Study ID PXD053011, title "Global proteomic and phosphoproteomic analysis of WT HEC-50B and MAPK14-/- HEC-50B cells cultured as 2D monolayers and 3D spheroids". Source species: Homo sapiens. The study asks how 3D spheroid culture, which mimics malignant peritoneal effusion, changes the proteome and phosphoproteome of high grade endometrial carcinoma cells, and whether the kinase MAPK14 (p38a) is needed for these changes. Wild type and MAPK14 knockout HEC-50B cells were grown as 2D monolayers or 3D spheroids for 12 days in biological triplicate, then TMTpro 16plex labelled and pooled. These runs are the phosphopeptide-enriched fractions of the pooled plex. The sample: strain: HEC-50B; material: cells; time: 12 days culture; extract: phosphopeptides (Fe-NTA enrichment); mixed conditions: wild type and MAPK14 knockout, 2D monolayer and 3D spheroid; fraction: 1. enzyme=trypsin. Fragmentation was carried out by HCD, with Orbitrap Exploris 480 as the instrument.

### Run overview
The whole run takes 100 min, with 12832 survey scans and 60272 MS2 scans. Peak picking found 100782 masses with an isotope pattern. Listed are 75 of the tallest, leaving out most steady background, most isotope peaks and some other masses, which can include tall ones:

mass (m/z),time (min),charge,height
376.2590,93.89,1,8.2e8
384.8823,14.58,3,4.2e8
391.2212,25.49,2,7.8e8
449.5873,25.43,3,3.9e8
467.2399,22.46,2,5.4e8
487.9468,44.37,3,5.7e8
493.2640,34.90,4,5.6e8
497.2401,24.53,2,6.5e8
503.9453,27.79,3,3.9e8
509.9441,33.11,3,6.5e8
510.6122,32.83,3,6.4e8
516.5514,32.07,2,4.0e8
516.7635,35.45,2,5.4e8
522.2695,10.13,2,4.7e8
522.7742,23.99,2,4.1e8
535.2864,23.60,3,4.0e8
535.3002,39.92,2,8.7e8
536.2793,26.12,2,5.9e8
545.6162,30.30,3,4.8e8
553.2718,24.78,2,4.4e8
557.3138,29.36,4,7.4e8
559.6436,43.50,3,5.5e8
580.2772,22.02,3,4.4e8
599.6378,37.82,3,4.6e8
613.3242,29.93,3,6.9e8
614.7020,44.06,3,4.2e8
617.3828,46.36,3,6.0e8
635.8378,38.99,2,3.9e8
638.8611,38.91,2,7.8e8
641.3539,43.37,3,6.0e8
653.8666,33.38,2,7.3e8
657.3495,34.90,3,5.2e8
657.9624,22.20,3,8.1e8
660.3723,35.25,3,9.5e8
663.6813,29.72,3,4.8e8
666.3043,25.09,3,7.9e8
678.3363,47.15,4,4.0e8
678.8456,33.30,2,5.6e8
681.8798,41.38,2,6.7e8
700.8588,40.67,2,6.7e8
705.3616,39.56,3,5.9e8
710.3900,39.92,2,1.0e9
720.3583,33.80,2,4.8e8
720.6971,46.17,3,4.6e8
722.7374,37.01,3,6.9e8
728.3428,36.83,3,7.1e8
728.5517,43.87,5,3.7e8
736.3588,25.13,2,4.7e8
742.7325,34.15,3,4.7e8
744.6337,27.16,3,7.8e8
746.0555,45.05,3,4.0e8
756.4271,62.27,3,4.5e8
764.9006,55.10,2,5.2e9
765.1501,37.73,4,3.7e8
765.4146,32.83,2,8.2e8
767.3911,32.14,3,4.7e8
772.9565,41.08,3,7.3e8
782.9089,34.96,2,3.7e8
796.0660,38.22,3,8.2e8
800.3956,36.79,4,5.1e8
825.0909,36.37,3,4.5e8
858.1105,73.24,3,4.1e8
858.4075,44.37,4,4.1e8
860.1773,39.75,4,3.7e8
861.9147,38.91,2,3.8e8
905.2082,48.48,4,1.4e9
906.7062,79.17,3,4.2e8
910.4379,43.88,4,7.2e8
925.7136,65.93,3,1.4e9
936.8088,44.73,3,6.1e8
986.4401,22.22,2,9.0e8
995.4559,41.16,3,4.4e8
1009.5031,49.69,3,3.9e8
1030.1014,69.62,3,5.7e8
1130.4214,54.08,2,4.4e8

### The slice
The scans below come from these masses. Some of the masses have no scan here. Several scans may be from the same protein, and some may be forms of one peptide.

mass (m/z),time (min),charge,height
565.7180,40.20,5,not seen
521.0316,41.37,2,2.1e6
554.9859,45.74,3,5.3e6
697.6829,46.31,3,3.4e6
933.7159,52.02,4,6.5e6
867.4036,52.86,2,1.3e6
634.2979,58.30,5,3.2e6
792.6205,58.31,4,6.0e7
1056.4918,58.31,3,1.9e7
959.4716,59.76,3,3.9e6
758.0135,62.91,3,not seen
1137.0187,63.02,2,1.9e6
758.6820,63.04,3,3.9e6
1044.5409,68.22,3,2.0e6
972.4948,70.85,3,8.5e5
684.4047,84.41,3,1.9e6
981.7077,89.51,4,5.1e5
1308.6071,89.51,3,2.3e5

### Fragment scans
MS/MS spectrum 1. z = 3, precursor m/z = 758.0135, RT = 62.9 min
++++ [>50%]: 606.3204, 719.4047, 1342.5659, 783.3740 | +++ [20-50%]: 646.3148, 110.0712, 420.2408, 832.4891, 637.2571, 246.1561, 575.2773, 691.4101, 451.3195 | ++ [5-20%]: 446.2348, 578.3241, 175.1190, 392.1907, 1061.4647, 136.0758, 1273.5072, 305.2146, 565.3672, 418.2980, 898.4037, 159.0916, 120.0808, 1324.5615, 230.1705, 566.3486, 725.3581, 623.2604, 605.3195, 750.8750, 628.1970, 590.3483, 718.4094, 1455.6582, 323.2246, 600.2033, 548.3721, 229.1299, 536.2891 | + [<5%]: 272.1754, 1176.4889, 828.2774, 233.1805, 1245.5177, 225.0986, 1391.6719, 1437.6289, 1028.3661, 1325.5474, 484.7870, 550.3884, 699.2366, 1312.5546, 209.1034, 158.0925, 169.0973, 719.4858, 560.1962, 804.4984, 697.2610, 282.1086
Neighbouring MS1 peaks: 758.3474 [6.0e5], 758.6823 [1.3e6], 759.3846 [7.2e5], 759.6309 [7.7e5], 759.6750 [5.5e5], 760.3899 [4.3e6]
Match: (+304.21)-DWILPS(+79.97)DYDHAEAEAR (high)
Matched peaks: [(175.1190, "y(1)"), (246.1561, "y(2)"), (446.2348, "y(4)"), (575.2773, "y(5)"), (646.3148, "y(6)"), (783.3740, "y(7)"), (392.1907, "y(7)^2+"), (898.4037, "y(8)"), (1061.4647, "y(9)"), (1176.4889, "y(10)"), (420.2408, "b(1)"), (606.3204, "b(2)"), (719.4047, "b(3)"), (832.4891, "b(4)"), (158.0925, "y(1)-NH3"), (229.1299, "y(2)-NH3"), (1245.5177, "y(11)-H3PO4"), (623.2604, "y(11)-H3PO4^2+"), (1342.5659, "y(12)-H3PO4"), (1455.6582, "y(13)-H3PO4"), (1391.6719, "b(9)-H3PO4"), (578.3241, "a(2)"), (691.4101, "a(3)"), (804.4984, "a(4)"), (725.3581, "parent-H3PO4^3+"), (209.1034, "int(HA)"), (110.0712, "imm(H)"), (136.0758, "imm(Y)"), (159.0916, "imm(W)"), (305.2146, "cleaved tag")]

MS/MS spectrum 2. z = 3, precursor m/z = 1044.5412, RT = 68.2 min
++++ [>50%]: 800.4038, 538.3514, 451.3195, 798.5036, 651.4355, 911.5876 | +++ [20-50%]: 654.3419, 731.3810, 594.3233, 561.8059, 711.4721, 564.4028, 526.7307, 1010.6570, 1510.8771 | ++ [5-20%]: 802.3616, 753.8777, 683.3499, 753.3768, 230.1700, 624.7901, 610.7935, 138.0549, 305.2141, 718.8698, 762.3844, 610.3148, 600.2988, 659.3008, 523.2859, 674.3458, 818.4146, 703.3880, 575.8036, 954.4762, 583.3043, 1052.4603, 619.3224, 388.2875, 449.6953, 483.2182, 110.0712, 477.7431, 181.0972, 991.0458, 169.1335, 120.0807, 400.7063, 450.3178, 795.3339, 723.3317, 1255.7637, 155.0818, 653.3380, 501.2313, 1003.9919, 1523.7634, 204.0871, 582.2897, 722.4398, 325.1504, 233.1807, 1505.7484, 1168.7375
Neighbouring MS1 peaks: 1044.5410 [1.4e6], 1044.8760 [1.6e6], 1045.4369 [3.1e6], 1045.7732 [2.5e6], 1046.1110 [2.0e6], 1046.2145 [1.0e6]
Match: (+304.21)-SMAHS(+79.97)PGPVSQASPGTSSAVLFLSK(+304.21) (high)
Matched peaks: [(451.3195, "y(1)"), (538.3514, "y(2)"), (651.4355, "y(3)"), (798.5036, "y(4)"), (911.5876, "y(5)"), (1010.6570, "y(6)"), (1255.7637, "y(9)"), (1510.8771, "y(12)"), (523.2859, "b(2)"), (594.3233, "b(3)"), (731.3810, "b(4)"), (449.6953, "b(5)^2+"), (1052.4603, "b(7)"), (526.7307, "b(7)^2+"), (624.7901, "b(9)^2+"), (800.4038, "b(5)-H3PO4"), (400.7063, "b(5)-H3PO4^2+"), (954.4762, "b(7)-H3PO4"), (477.7431, "b(7)-H3PO4^2+"), (575.8036, "b(9)-H3PO4^2+"), (619.3224, "b(10)-H3PO4^2+"), (659.3008, "b(10)-H2O^2+"), (683.3499, "b(11)-H3PO4^2+"), (723.3317, "b(11)-H2O^2+"), (718.8698, "b(12)-H3PO4^2+"), (1523.7634, "b(13)-H3PO4"), (762.3844, "b(13)-H3PO4^2+"), (802.3616, "b(13)-H2O^2+"), (703.3880, "a(4)"), (155.0818, "int(PG)"), (501.2313, "int(PGTSSA)"), (110.0712, "imm(H)"), (120.0807, "imm(F)"), (305.2141, "cleaved tag")]

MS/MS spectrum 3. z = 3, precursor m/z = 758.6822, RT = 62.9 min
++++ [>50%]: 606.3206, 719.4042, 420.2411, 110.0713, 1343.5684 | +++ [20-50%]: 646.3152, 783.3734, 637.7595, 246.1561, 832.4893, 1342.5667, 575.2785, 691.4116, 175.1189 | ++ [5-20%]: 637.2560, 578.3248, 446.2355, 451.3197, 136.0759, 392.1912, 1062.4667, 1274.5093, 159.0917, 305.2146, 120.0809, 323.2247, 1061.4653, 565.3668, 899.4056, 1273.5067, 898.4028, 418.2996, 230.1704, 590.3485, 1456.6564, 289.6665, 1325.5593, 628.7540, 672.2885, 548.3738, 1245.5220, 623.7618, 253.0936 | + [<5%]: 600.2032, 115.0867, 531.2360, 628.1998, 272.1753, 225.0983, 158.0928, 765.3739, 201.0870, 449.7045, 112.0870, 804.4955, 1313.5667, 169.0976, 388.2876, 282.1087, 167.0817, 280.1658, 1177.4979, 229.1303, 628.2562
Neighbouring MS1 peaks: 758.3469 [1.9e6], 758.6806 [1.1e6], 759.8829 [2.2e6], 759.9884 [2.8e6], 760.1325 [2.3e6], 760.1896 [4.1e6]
Match: (+304.21)-DWILPS(+79.97)DYDHAEAEAR picked at isotope +2 (high)
Matched peaks: [(175.1189, "y(1)"), (246.1561, "y(2)"), (446.2355, "y(4)"), (575.2785, "y(5)"), (646.3152, "y(6)"), (783.3734, "y(7)"), (392.1912, "y(7)^2+"), (898.4028, "y(8)"), (449.7045, "y(8)^2+"), (1061.4653, "y(9)"), (531.2360, "y(9)^2+"), (420.2411, "b(1)"), (606.3206, "b(2)"), (719.4042, "b(3)"), (832.4893, "b(4)"), (158.0928, "y(1)-NH3"), (229.1303, "y(2)-NH3"), (1245.5220, "y(11)-H3PO4"), (1342.5667, "y(12)-H3PO4"), (578.3248, "a(2)"), (691.4116, "a(3)"), (804.4955, "a(4)"), (201.0870, "int(AE)"), (225.0983, "int(DH-CO)"), (253.0936, "int(DH)"), (110.0713, "imm(H)"), (112.0870, "imm(R-NH3)"), (136.0759, "imm(Y)"), (159.0917, "imm(W)"), (305.2146, "cleaved tag"), (899.4056, "y(8) iso1"), (1062.4667, "y(9) iso1"), (1343.5684, "y(12)-H3PO4 iso1")]

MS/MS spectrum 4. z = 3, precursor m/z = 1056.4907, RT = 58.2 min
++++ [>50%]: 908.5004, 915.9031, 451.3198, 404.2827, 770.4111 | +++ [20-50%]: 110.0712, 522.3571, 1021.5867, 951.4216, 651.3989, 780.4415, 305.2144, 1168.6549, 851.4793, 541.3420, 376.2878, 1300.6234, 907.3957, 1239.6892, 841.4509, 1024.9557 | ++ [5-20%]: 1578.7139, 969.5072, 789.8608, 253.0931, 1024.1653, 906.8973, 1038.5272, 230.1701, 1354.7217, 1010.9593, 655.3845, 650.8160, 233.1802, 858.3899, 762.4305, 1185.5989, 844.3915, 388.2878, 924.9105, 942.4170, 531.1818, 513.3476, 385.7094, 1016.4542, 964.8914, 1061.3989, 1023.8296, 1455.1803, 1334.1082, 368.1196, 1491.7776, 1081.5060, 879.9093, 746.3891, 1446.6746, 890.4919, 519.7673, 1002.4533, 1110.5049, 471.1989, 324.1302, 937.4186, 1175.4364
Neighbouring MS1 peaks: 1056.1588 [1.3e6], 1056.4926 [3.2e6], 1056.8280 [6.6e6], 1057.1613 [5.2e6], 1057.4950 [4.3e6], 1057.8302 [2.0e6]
Match: (+304.21)-VHNDAQS(+79.97)FDYDHDAFLGAEEAK(+304.21) (high)
Matched peaks: [(451.3198, "y(1)"), (522.3571, "y(2)"), (651.3989, "y(3)"), (780.4415, "y(4)"), (851.4793, "y(5)"), (908.5004, "y(6)"), (1021.5867, "y(7)"), (1168.6549, "y(8)"), (1239.6892, "y(9)"), (1354.7217, "y(10)"), (1491.7776, "y(11)"), (746.3891, "y(11)^2+"), (404.2827, "b(1)"), (541.3420, "b(2)"), (655.3845, "b(3)"), (770.4111, "b(4)"), (385.7094, "b(4)^2+"), (841.4509, "b(5)"), (969.5072, "b(6)"), (964.8914, "b(13)^2+"), (762.4305, "y(4)-H2O"), (890.4919, "y(6)-H2O"), (1038.5272, "b(7)-H3PO4"), (519.7673, "b(7)-H3PO4^2+"), (1185.5989, "b(8)-H3PO4"), (1300.6234, "b(9)-H3PO4"), (650.8160, "b(9)-H3PO4^2+"), (1578.7139, "b(11)-H3PO4"), (789.8608, "b(11)-H3PO4^2+"), (858.3899, "b(12)-H3PO4^2+"), (915.9031, "b(13)-H3PO4^2+"), (951.4216, "b(14)-H3PO4^2+"), (1024.9557, "b(15)-H3PO4^2+"), (1081.5060, "b(16)-H3PO4^2+"), (376.2878, "a(1)"), (513.3476, "a(2)"), (1023.8296, "parent-H3PO4^3+"), (253.0931, "int(DH)"), (324.1302, "int(HDA)"), (368.1196, "int(DHD)"), (471.1989, "int(HDAF)"), (531.1818, "int(DYDH)"), (110.0712, "imm(H)"), (305.2144, "cleaved tag"), (1024.1653, "parent-H3PO4^3+ iso1")]

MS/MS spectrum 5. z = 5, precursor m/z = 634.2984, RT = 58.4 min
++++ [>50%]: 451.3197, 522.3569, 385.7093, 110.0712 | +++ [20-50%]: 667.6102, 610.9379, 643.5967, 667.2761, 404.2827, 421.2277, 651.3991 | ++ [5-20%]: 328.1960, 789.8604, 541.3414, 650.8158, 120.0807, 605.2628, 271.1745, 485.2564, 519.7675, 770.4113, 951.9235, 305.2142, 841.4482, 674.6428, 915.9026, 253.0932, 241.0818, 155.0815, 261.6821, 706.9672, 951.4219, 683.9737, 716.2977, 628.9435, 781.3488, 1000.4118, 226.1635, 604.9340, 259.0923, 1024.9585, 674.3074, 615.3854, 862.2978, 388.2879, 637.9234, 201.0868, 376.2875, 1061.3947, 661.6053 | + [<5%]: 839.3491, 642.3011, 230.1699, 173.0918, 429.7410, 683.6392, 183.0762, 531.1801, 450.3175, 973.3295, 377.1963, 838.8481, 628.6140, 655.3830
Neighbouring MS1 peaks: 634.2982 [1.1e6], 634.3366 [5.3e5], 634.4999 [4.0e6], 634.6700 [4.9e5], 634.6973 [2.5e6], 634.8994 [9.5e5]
The same neutral mass as scan 4, in a different charge state and at about the same time. Shared peaks include that scan's b(2), b(3), b(4), b(4)^2+, b(5), y(1), y(2) and y(3).
Match: (+304.21)-VHNDAQS(+79.97)FDYDHDAFLGAEEAK(+304.21) (high)
Matched peaks: [(451.3197, "y(1)"), (226.1635, "y(1)^2+"), (522.3569, "y(2)"), (261.6821, "y(2)^2+"), (651.3991, "y(3)"), (404.2827, "b(1)"), (541.3414, "b(2)"), (271.1745, "b(2)^2+"), (655.3830, "b(3)"), (328.1960, "b(3)^2+"), (770.4113, "b(4)"), (385.7093, "b(4)^2+"), (841.4482, "b(5)"), (421.2277, "b(5)^2+"), (485.2564, "b(6)^2+"), (838.8481, "b(11)^2+"), (643.5967, "b(13)^3+"), (1000.4118, "b(14)^2+"), (667.2761, "b(14)^3+"), (716.2977, "b(15)^3+"), (377.1963, "b(4)-NH3^2+"), (519.7675, "b(7)-H3PO4^2+"), (650.8158, "b(9)-H3PO4^2+"), (789.8604, "b(11)-H3PO4^2+"), (915.9026, "b(13)-H3PO4^2+"), (951.4219, "b(14)-H3PO4^2+"), (1024.9585, "b(15)-H3PO4^2+"), (376.2875, "a(1)"), (173.0918, "int(AE-CO)"), (183.0762, "int(AE-H2O)"), (201.0868, "int(AE)"), (241.0818, "int(EE-H2O)"), (253.0932, "int(DH)"), (259.0923, "int(EE)"), (531.1801, "int(DYDH)"), (110.0712, "imm(H)"), (120.0807, "imm(F)"), (305.2142, "cleaved tag"), (667.6102, "b(14)^3+ iso1"), (839.3491, "b(11)^2+ iso1"), (951.9235, "b(14)-H3PO4^2+ iso1")]

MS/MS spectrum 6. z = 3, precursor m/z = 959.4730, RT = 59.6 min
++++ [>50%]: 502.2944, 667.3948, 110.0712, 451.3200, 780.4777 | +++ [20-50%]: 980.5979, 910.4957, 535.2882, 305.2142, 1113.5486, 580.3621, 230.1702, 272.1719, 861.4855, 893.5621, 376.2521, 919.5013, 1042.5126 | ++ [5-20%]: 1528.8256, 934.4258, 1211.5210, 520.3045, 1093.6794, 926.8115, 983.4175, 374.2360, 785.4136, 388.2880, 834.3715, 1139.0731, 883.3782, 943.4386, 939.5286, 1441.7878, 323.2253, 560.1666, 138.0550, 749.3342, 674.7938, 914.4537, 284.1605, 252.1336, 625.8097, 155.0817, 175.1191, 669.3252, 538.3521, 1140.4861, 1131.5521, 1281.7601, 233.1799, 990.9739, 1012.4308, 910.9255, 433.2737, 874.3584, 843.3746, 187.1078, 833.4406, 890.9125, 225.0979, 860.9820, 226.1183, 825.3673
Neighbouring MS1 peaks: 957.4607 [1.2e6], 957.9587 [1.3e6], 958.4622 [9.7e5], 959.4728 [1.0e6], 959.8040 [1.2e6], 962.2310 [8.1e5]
Match: (+304.21)-AGS(+79.97)PGEEQAHSC(+57.02)STLSLLSEK(+304.21) (high)
Matched peaks: [(451.3200, "y(1)"), (580.3621, "y(2)"), (667.3948, "y(3)"), (780.4777, "y(4)"), (893.5621, "y(5)"), (980.5979, "y(6)"), (1093.6794, "y(7)"), (1281.7601, "y(9)"), (1441.7878, "y(10)"), (1528.8256, "y(11)"), (833.4406, "y(12)^2+"), (1139.0731, "y(18)^2+"), (376.2521, "b(1)"), (433.2737, "b(2)"), (1012.4308, "b(7)"), (1140.4861, "b(8)"), (1211.5210, "b(9)"), (674.7938, "b(10)^2+"), (502.2944, "b(3)-H3PO4"), (785.4136, "b(6)-H3PO4"), (914.4537, "b(7)-H3PO4"), (1042.5126, "b(8)-H3PO4"), (1113.5486, "b(9)-H3PO4"), (625.8097, "b(10)-H3PO4^2+"), (669.3252, "b(11)-H3PO4^2+"), (749.3342, "b(12)-H3PO4^2+"), (843.3746, "b(14)-H3PO4^2+"), (943.4386, "b(16)-H3PO4^2+"), (983.4175, "b(16)-H2O^2+"), (926.8115, "parent-H3PO4^3+"), (155.0817, "int(PG)"), (225.0979, "int(HS)"), (110.0712, "imm(H)"), (305.2142, "cleaved tag")]

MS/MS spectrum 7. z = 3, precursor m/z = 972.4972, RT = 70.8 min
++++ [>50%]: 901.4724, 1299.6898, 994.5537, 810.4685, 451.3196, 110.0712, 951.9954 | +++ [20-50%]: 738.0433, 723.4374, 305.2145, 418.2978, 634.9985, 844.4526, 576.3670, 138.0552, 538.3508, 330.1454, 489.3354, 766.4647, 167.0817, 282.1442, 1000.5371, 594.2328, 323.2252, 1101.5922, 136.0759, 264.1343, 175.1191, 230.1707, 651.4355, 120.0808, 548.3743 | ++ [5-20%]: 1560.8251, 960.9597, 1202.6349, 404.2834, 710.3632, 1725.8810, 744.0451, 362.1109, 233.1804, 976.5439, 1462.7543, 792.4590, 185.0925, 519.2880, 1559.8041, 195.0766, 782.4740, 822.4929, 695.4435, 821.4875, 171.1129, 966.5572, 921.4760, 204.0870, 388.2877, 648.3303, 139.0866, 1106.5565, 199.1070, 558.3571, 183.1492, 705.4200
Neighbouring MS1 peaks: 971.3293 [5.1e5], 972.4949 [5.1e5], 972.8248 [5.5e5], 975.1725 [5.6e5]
Match: (+304.21)-LASFSPSPPS(+79.97)PYPTTVGPVESSGLR picked at isotope +1 (high)
Matched peaks: [(175.1191, "y(1)"), (519.2880, "y(5)"), (648.3303, "y(6)"), (844.4526, "y(8)"), (901.4724, "y(9)"), (1000.5371, "y(10)"), (1101.5922, "y(11)"), (1202.6349, "y(12)"), (1299.6898, "y(13)"), (1462.7543, "y(14)"), (1559.8041, "y(15)"), (960.9597, "y(18)^2+"), (418.2978, "b(1)"), (489.3354, "b(2)"), (576.3670, "b(3)"), (723.4374, "b(4)"), (810.4685, "b(5)"), (994.5537, "b(7)"), (1725.8810, "y(17)-H3PO4"), (558.3571, "b(3)-H2O"), (705.4200, "b(4)-H2O"), (792.4590, "b(5)-H2O"), (976.5439, "b(7)-H2O"), (548.3743, "a(3)"), (695.4435, "a(4)"), (782.4740, "a(5)"), (966.5572, "a(7)"), (167.0817, "int(SP-H2O)"), (171.1129, "int(GL)"), (185.0925, "int(SP)"), (199.1070, "int(PT)"), (264.1343, "int(PSP-H2O)"), (282.1442, "int(PSP)"), (362.1109, "int(PPS(+79.97))"), (120.0808, "imm(F)"), (136.0759, "imm(Y)"), (305.2145, "cleaved tag")]

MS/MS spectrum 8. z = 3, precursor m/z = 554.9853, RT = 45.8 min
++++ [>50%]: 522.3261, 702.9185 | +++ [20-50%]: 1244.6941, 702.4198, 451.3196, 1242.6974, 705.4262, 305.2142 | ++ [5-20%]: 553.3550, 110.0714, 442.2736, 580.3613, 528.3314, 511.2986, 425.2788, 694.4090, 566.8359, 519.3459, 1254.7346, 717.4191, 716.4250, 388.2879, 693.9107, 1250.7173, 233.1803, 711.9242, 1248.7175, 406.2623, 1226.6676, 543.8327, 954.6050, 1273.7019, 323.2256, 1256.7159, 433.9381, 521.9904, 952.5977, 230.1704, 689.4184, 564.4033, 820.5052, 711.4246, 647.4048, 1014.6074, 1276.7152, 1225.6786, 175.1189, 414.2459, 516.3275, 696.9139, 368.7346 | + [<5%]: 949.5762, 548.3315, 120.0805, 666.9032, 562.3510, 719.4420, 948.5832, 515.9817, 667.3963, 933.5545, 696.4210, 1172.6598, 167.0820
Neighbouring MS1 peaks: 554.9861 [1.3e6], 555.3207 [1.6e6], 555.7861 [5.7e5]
Match: (+304.21)-TLQS(+79.97)LREK(+304.21) (high)
Matched peaks: [(451.3196, "y(1)"), (580.3613, "y(2)"), (368.7346, "y(3)^2+"), (425.2788, "y(4)^2+"), (406.2623, "b(1)"), (519.3459, "b(2)"), (647.4048, "b(3)"), (562.3510, "y(2)-H2O"), (719.4420, "y(3)-NH3"), (716.4250, "b(4)-H3PO4"), (522.3261, "parent-H3PO4^3+"), (305.2142, "cleaved tag")]

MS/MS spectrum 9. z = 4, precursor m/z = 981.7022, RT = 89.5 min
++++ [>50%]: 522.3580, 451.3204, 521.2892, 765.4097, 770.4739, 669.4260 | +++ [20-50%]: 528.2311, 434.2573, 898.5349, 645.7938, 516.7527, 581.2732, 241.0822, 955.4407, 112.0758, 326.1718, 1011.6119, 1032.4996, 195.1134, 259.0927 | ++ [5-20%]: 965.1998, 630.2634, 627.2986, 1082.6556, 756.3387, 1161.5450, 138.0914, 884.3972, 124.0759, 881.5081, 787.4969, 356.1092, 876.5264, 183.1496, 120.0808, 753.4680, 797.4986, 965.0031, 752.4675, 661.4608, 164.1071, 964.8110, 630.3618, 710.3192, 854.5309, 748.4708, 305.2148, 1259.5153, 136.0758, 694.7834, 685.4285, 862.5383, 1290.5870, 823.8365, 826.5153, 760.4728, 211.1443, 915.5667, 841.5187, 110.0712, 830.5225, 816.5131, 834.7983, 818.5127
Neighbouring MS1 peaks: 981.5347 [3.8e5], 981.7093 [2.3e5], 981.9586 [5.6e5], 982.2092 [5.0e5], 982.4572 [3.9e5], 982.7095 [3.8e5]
Match: (+304.21)-ESPFS(+79.97)S(+79.97)EEEEEDVPLDSDVEQALQTFAK(+304.21) (fairly high)
Matched peaks: [(451.3204, "y(1)"), (522.3580, "y(2)"), (669.4260, "y(3)"), (770.4739, "y(4)"), (898.5349, "y(5)"), (1011.6119, "y(6)"), (1082.6556, "y(7)"), (434.2573, "b(1)"), (521.2892, "b(2)"), (765.4097, "b(4)"), (752.4675, "y(4)-H2O"), (881.5081, "y(5)-NH3"), (1259.5153, "b(8)-H3PO4"), (183.1496, "int(PL-CO)"), (211.1443, "int(PL)"), (241.0822, "int(EE-H2O)"), (259.0927, "int(EE)"), (326.1718, "int(PLD)"), (528.2311, "int(PLDSD)"), (627.2986, "int(PLDSDV)"), (120.0808, "imm(F)"), (305.2148, "cleaved tag")]

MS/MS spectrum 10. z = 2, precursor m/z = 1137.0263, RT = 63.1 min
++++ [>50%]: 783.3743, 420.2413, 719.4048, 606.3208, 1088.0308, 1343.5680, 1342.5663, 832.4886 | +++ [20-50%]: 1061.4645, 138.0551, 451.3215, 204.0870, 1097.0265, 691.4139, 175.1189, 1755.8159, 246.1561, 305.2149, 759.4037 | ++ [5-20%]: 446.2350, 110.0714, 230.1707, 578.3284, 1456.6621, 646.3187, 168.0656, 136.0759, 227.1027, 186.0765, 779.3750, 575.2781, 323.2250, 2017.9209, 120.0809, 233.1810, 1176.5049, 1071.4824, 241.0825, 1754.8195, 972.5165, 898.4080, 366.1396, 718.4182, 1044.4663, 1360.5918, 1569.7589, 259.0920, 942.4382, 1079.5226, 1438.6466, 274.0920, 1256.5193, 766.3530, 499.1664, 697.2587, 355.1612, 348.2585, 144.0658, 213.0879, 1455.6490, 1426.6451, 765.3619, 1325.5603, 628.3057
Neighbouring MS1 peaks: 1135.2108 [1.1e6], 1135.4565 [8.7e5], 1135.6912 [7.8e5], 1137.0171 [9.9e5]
Match: (+304.21)-DWILPS(+79.97)DYDHAEAEAR picked at isotope +1 (fairly high)
Matched peaks: [(175.1189, "y(1)"), (246.1561, "y(2)"), (446.2350, "y(4)"), (575.2781, "y(5)"), (646.3187, "y(6)"), (783.3743, "y(7)"), (898.4080, "y(8)"), (1061.4645, "y(9)"), (420.2413, "b(1)"), (606.3208, "b(2)"), (719.4048, "b(3)"), (832.4886, "b(4)"), (628.3057, "y(6)-H2O"), (765.3619, "y(7)-H2O"), (766.3530, "y(7)-NH3"), (1342.5663, "y(12)-H3PO4"), (1455.6490, "y(13)-H3PO4"), (1754.8195, "y(15)-H3PO4"), (578.3284, "a(2)"), (691.4139, "a(3)"), (110.0714, "imm(H)"), (136.0759, "imm(Y)"), (305.2149, "cleaved tag"), (1343.5680, "y(12)-H3PO4 iso1"), (1456.6621, "y(13)-H3PO4 iso1"), (1755.8159, "y(15)-H3PO4 iso1")]

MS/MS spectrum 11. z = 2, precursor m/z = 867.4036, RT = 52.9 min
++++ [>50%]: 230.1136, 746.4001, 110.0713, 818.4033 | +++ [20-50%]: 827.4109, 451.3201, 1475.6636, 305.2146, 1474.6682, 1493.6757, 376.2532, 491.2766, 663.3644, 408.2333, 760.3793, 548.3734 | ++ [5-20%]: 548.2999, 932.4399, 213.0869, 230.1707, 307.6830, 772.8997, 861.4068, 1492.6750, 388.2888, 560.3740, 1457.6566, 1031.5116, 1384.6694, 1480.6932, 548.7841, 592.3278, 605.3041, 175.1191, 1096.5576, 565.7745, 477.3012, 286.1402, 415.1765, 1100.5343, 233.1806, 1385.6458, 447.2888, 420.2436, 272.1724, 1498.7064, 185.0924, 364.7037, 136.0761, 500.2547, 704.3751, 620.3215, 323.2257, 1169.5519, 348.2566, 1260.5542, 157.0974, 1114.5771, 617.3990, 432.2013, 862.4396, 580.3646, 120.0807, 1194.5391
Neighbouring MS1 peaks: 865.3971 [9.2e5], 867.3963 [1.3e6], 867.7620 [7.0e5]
Match: (+304.21)-AC(+57.02)S(+79.97)VAGSWVC(+57.02)PR (fairly high)
Matched peaks: [(175.1191, "y(1)"), (272.1724, "y(2)"), (432.2013, "y(3)"), (861.4068, "y(7)"), (932.4399, "y(8)"), (1031.5116, "y(9)"), (376.2532, "b(1)"), (415.1765, "y(3)-NH3"), (1100.5343, "y(10)-H3PO4"), (1260.5542, "y(11)-H3PO4"), (605.3041, "b(3)-H3PO4"), (704.3751, "b(4)-H3PO4"), (348.2566, "a(1)"), (818.4033, "parent-H3PO4^2+"), (305.2146, "cleaved tag")]

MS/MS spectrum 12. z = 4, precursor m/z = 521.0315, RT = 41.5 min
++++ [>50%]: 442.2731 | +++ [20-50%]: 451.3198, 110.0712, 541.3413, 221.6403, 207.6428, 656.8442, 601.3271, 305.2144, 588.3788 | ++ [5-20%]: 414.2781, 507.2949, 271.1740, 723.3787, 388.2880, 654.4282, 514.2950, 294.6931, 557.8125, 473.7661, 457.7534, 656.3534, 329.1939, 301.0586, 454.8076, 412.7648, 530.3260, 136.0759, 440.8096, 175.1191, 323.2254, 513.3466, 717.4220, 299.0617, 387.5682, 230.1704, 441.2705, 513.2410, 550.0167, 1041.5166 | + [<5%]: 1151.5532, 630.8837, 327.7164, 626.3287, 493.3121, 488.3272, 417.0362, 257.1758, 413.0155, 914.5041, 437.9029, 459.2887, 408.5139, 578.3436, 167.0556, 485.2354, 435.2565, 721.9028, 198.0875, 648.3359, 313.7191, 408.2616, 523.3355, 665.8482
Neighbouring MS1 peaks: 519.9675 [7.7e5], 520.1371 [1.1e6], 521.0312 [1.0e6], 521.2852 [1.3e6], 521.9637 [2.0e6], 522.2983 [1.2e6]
Match: (+304.21)-HVLQSSLS(+79.97)QEHK(+304.21) (high)
Matched peaks: [(451.3198, "y(1)"), (588.3788, "y(2)"), (294.6931, "y(2)^2+"), (717.4220, "y(3)"), (442.2731, "b(1)"), (221.6403, "b(1)^2+"), (541.3413, "b(2)"), (271.1740, "b(2)^2+"), (654.4282, "b(3)"), (327.7164, "b(3)^2+"), (914.5041, "y(5)-H3PO4"), (457.7534, "y(5)-H3PO4^2+"), (514.2950, "y(6)-H3PO4^2+"), (557.8125, "y(7)-H3PO4^2+"), (601.3271, "y(8)-H3PO4^2+"), (721.9028, "y(10)-H3PO4^2+"), (523.3355, "b(2)-H2O"), (414.2781, "a(1)"), (513.3466, "a(2)"), (110.0712, "imm(H)"), (305.2144, "cleaved tag")]

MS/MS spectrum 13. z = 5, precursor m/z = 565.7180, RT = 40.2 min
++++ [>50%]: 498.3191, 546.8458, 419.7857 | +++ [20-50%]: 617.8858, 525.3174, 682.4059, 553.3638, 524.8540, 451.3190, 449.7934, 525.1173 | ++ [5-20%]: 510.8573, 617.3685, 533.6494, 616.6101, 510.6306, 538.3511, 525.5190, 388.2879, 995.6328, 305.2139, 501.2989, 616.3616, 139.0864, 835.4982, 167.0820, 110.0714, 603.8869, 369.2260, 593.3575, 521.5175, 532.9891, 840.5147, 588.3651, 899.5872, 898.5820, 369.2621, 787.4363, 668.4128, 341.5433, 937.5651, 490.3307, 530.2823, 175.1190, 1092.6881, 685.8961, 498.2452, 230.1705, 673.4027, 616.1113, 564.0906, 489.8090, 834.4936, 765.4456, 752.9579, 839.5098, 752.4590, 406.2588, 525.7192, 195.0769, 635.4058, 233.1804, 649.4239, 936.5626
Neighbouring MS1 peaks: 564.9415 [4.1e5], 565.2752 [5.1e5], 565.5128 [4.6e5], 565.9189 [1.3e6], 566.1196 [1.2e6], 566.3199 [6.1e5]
Match: (+304.21)-LSSLNLTPDPEMEPPPK(+304.21)PPR picked at isotope +1 (low)
Matched peaks: [(175.1190, "y(1)"), (369.2260, "y(3)"), (898.5820, "y(5)"), (449.7934, "y(5)^2+"), (995.6328, "y(6)"), (498.3191, "y(6)^2+"), (1092.6881, "y(7)"), (546.8458, "y(7)^2+"), (489.8090, "y(6)-NH3^2+"), (305.2139, "cleaved tag"), (899.5872, "y(5) iso1")]

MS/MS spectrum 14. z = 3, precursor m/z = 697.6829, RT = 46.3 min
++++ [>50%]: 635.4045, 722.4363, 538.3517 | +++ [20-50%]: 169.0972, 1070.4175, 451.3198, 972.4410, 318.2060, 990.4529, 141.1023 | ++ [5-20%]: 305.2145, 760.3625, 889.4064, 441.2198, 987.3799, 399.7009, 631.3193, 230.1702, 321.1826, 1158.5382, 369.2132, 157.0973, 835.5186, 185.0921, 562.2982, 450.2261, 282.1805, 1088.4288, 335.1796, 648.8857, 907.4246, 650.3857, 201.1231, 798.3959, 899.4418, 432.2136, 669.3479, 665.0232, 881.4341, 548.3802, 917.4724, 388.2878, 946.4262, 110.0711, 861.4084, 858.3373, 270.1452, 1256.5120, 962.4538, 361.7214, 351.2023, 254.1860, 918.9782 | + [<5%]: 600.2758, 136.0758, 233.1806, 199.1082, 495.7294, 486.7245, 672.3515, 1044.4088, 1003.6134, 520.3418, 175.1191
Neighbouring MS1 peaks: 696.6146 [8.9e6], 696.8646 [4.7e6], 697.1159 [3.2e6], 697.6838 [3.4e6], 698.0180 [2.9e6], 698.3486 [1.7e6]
Match: (+304.21)-PC(+57.02)S(+79.97)EETPAISPSK(+304.21) (high)
Matched peaks: [(451.3198, "y(1)"), (538.3517, "y(2)"), (635.4045, "y(3)"), (318.2060, "y(3)^2+"), (722.4363, "y(4)"), (361.7214, "y(4)^2+"), (835.5186, "y(5)"), (1003.6134, "y(7)"), (562.2982, "b(2)"), (858.3373, "b(4)"), (987.3799, "b(5)"), (1088.4288, "b(6)"), (1256.5120, "b(8)"), (520.3418, "y(2)-H2O"), (631.3193, "b(3)-H3PO4"), (760.3625, "b(4)-H3PO4"), (889.4064, "b(5)-H3PO4"), (990.4529, "b(6)-H3PO4"), (1070.4175, "b(6)-H2O"), (1158.5382, "b(8)-H3PO4"), (665.0232, "parent-H3PO4^3+"), (141.1023, "int(PA-CO)"), (157.0973, "int(SP-CO)"), (169.0972, "int(PA)"), (185.0921, "int(SP)"), (199.1082, "int(TP)"), (201.1231, "int(IS)"), (270.1452, "int(TPA)"), (282.1805, "int(PAI)"), (369.2132, "int(PAIS)"), (305.2145, "cleaved tag")]

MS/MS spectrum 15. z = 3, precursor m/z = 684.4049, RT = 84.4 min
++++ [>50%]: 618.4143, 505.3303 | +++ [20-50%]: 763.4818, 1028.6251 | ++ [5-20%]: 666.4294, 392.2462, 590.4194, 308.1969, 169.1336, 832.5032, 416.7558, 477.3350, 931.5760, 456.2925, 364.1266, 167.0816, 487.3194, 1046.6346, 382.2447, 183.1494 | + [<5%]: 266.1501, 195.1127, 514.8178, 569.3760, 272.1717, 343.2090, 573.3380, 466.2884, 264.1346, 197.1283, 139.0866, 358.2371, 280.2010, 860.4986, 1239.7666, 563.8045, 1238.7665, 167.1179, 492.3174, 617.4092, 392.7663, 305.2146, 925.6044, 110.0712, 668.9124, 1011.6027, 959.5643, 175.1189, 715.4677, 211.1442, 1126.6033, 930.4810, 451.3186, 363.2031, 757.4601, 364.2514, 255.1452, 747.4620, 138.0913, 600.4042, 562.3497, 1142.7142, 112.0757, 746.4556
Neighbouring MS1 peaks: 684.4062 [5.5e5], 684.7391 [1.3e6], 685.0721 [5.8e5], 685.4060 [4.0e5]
Match: (+304.21)-SLIPPIPVS(+79.97)PPILAPR (high)
Matched peaks: [(175.1189, "y(1)"), (272.1717, "y(2)"), (343.2090, "y(3)"), (456.2925, "y(4)"), (569.3760, "y(5)"), (666.4294, "y(6)"), (763.4818, "y(7)"), (382.2447, "y(7)^2+"), (930.4810, "y(8)"), (1126.6033, "y(10)"), (563.8045, "y(10)^2+"), (392.2462, "b(1)"), (505.3303, "b(2)"), (618.4143, "b(3)"), (715.4677, "b(4)"), (925.6044, "b(6)"), (255.1452, "y(2)-NH3"), (746.4556, "y(7)-NH3"), (832.5032, "y(8)-H3PO4"), (416.7558, "y(8)-H3PO4^2+"), (931.5760, "y(9)-H3PO4"), (466.2884, "y(9)-H3PO4^2+"), (1028.6251, "y(10)-H3PO4"), (514.8178, "y(10)-H3PO4^2+"), (1238.7665, "y(12)-H3PO4"), (487.3194, "b(2)-H2O"), (600.4042, "b(3)-H2O"), (364.2514, "a(1)"), (477.3350, "a(2)"), (590.4194, "a(3)"), (167.1179, "int(PP-CO)"), (169.1336, "int(PV-CO)"), (183.1494, "int(IP-CO)"), (195.1127, "int(PP)"), (197.1283, "int(PV)"), (211.1442, "int(IP)"), (308.1969, "int(IPP)"), (364.1266, "int(PVS(+79.97))"), (492.3174, "int(PPILA)"), (305.2146, "cleaved tag"), (1239.7666, "y(12)-H3PO4 iso1")]

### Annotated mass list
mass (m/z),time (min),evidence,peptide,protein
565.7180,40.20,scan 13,(+304.21)-LSSLNLTPDPEMEPPPK(+304.21)PPR picked at isotope +1 (uncertain),"MICAL1, if the peptide is right"
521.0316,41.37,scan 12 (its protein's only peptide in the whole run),(+304.21)-HVLQSSLS(+79.97)QEHK(+304.21),RFX5 (rests on one peptide)
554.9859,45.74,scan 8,(+304.21)-TLQS(+79.97)LREK(+304.21),ARHGAP27
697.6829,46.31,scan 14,(+304.21)-PC(+57.02)S(+79.97)EETPAISPSK(+304.21),DUT
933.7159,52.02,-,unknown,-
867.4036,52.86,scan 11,(+304.21)-AC(+57.02)S(+79.97)VAGSWVC(+57.02)PR,ARHGAP27
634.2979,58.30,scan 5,(+304.21)-VHNDAQS(+79.97)FDYDHDAFLGAEEAK(+304.21),CALU
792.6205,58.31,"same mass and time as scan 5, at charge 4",(+304.21)-VHNDAQS(+79.97)FDYDHDAFLGAEEAK(+304.21),CALU
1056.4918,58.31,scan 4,(+304.21)-VHNDAQS(+79.97)FDYDHDAFLGAEEAK(+304.21),CALU
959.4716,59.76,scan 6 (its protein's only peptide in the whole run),(+304.21)-AGS(+79.97)PGEEQAHSC(+57.02)STLSLLSEK(+304.21),RTEL1 (rests on one peptide)
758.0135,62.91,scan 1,(+304.21)-DWILPS(+79.97)DYDHAEAEAR,CALU
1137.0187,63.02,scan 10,(+304.21)-DWILPS(+79.97)DYDHAEAEAR picked at isotope +1,CALU
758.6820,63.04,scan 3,(+304.21)-DWILPS(+79.97)DYDHAEAEAR picked at isotope +2,CALU
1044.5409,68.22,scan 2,(+304.21)-SMAHS(+79.97)PGPVSQASPGTSSAVLFLSK(+304.21),MICAL1
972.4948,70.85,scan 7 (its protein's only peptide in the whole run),(+304.21)-LASFSPSPPS(+79.97)PYPTTVGPVESSGLR picked at isotope +1,TMEM209 (rests on one peptide)
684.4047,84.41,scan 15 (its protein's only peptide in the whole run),(+304.21)-SLIPPIPVS(+79.97)PPILAPR,RFX5 (rests on one peptide)
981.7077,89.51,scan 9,(+304.21)-ESPFS(+79.97)S(+79.97)EEEEEDVPLDSDVEQALQTFAK(+304.21),MICAL1
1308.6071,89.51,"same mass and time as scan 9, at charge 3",(+304.21)-ESPFS(+79.97)S(+79.97)EEEEEDVPLDSDVEQALQTFAK(+304.21),MICAL1

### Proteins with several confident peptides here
- Scans 1, 3, 4, 5 and 10: 2 peptides of Calumenin (CALU, O43852). These scans cover residues 38-59 and 256-271 of its 315 residues.
- Scans 2 and 9: 2 peptides of [F-actin]-monooxygenase MICAL1 (MICAL1, Q8TDZ2). These scans cover residues 613-637 and 871-898 of its 1067 residues. Scan 13 may belong here too.
- Scans 8 and 11: 2 peptides of Rho GTPase-activating protein 27 (ARHGAP27, Q6ZUM4). These scans cover residues 180-191 and 680-687 of its 889 residues.
- Scans 12 and 15: 2 peptides of DNA-binding protein RFX5 (RFX5, P48382). These scans cover residues 339-354 and 598-609 of its 616 residues.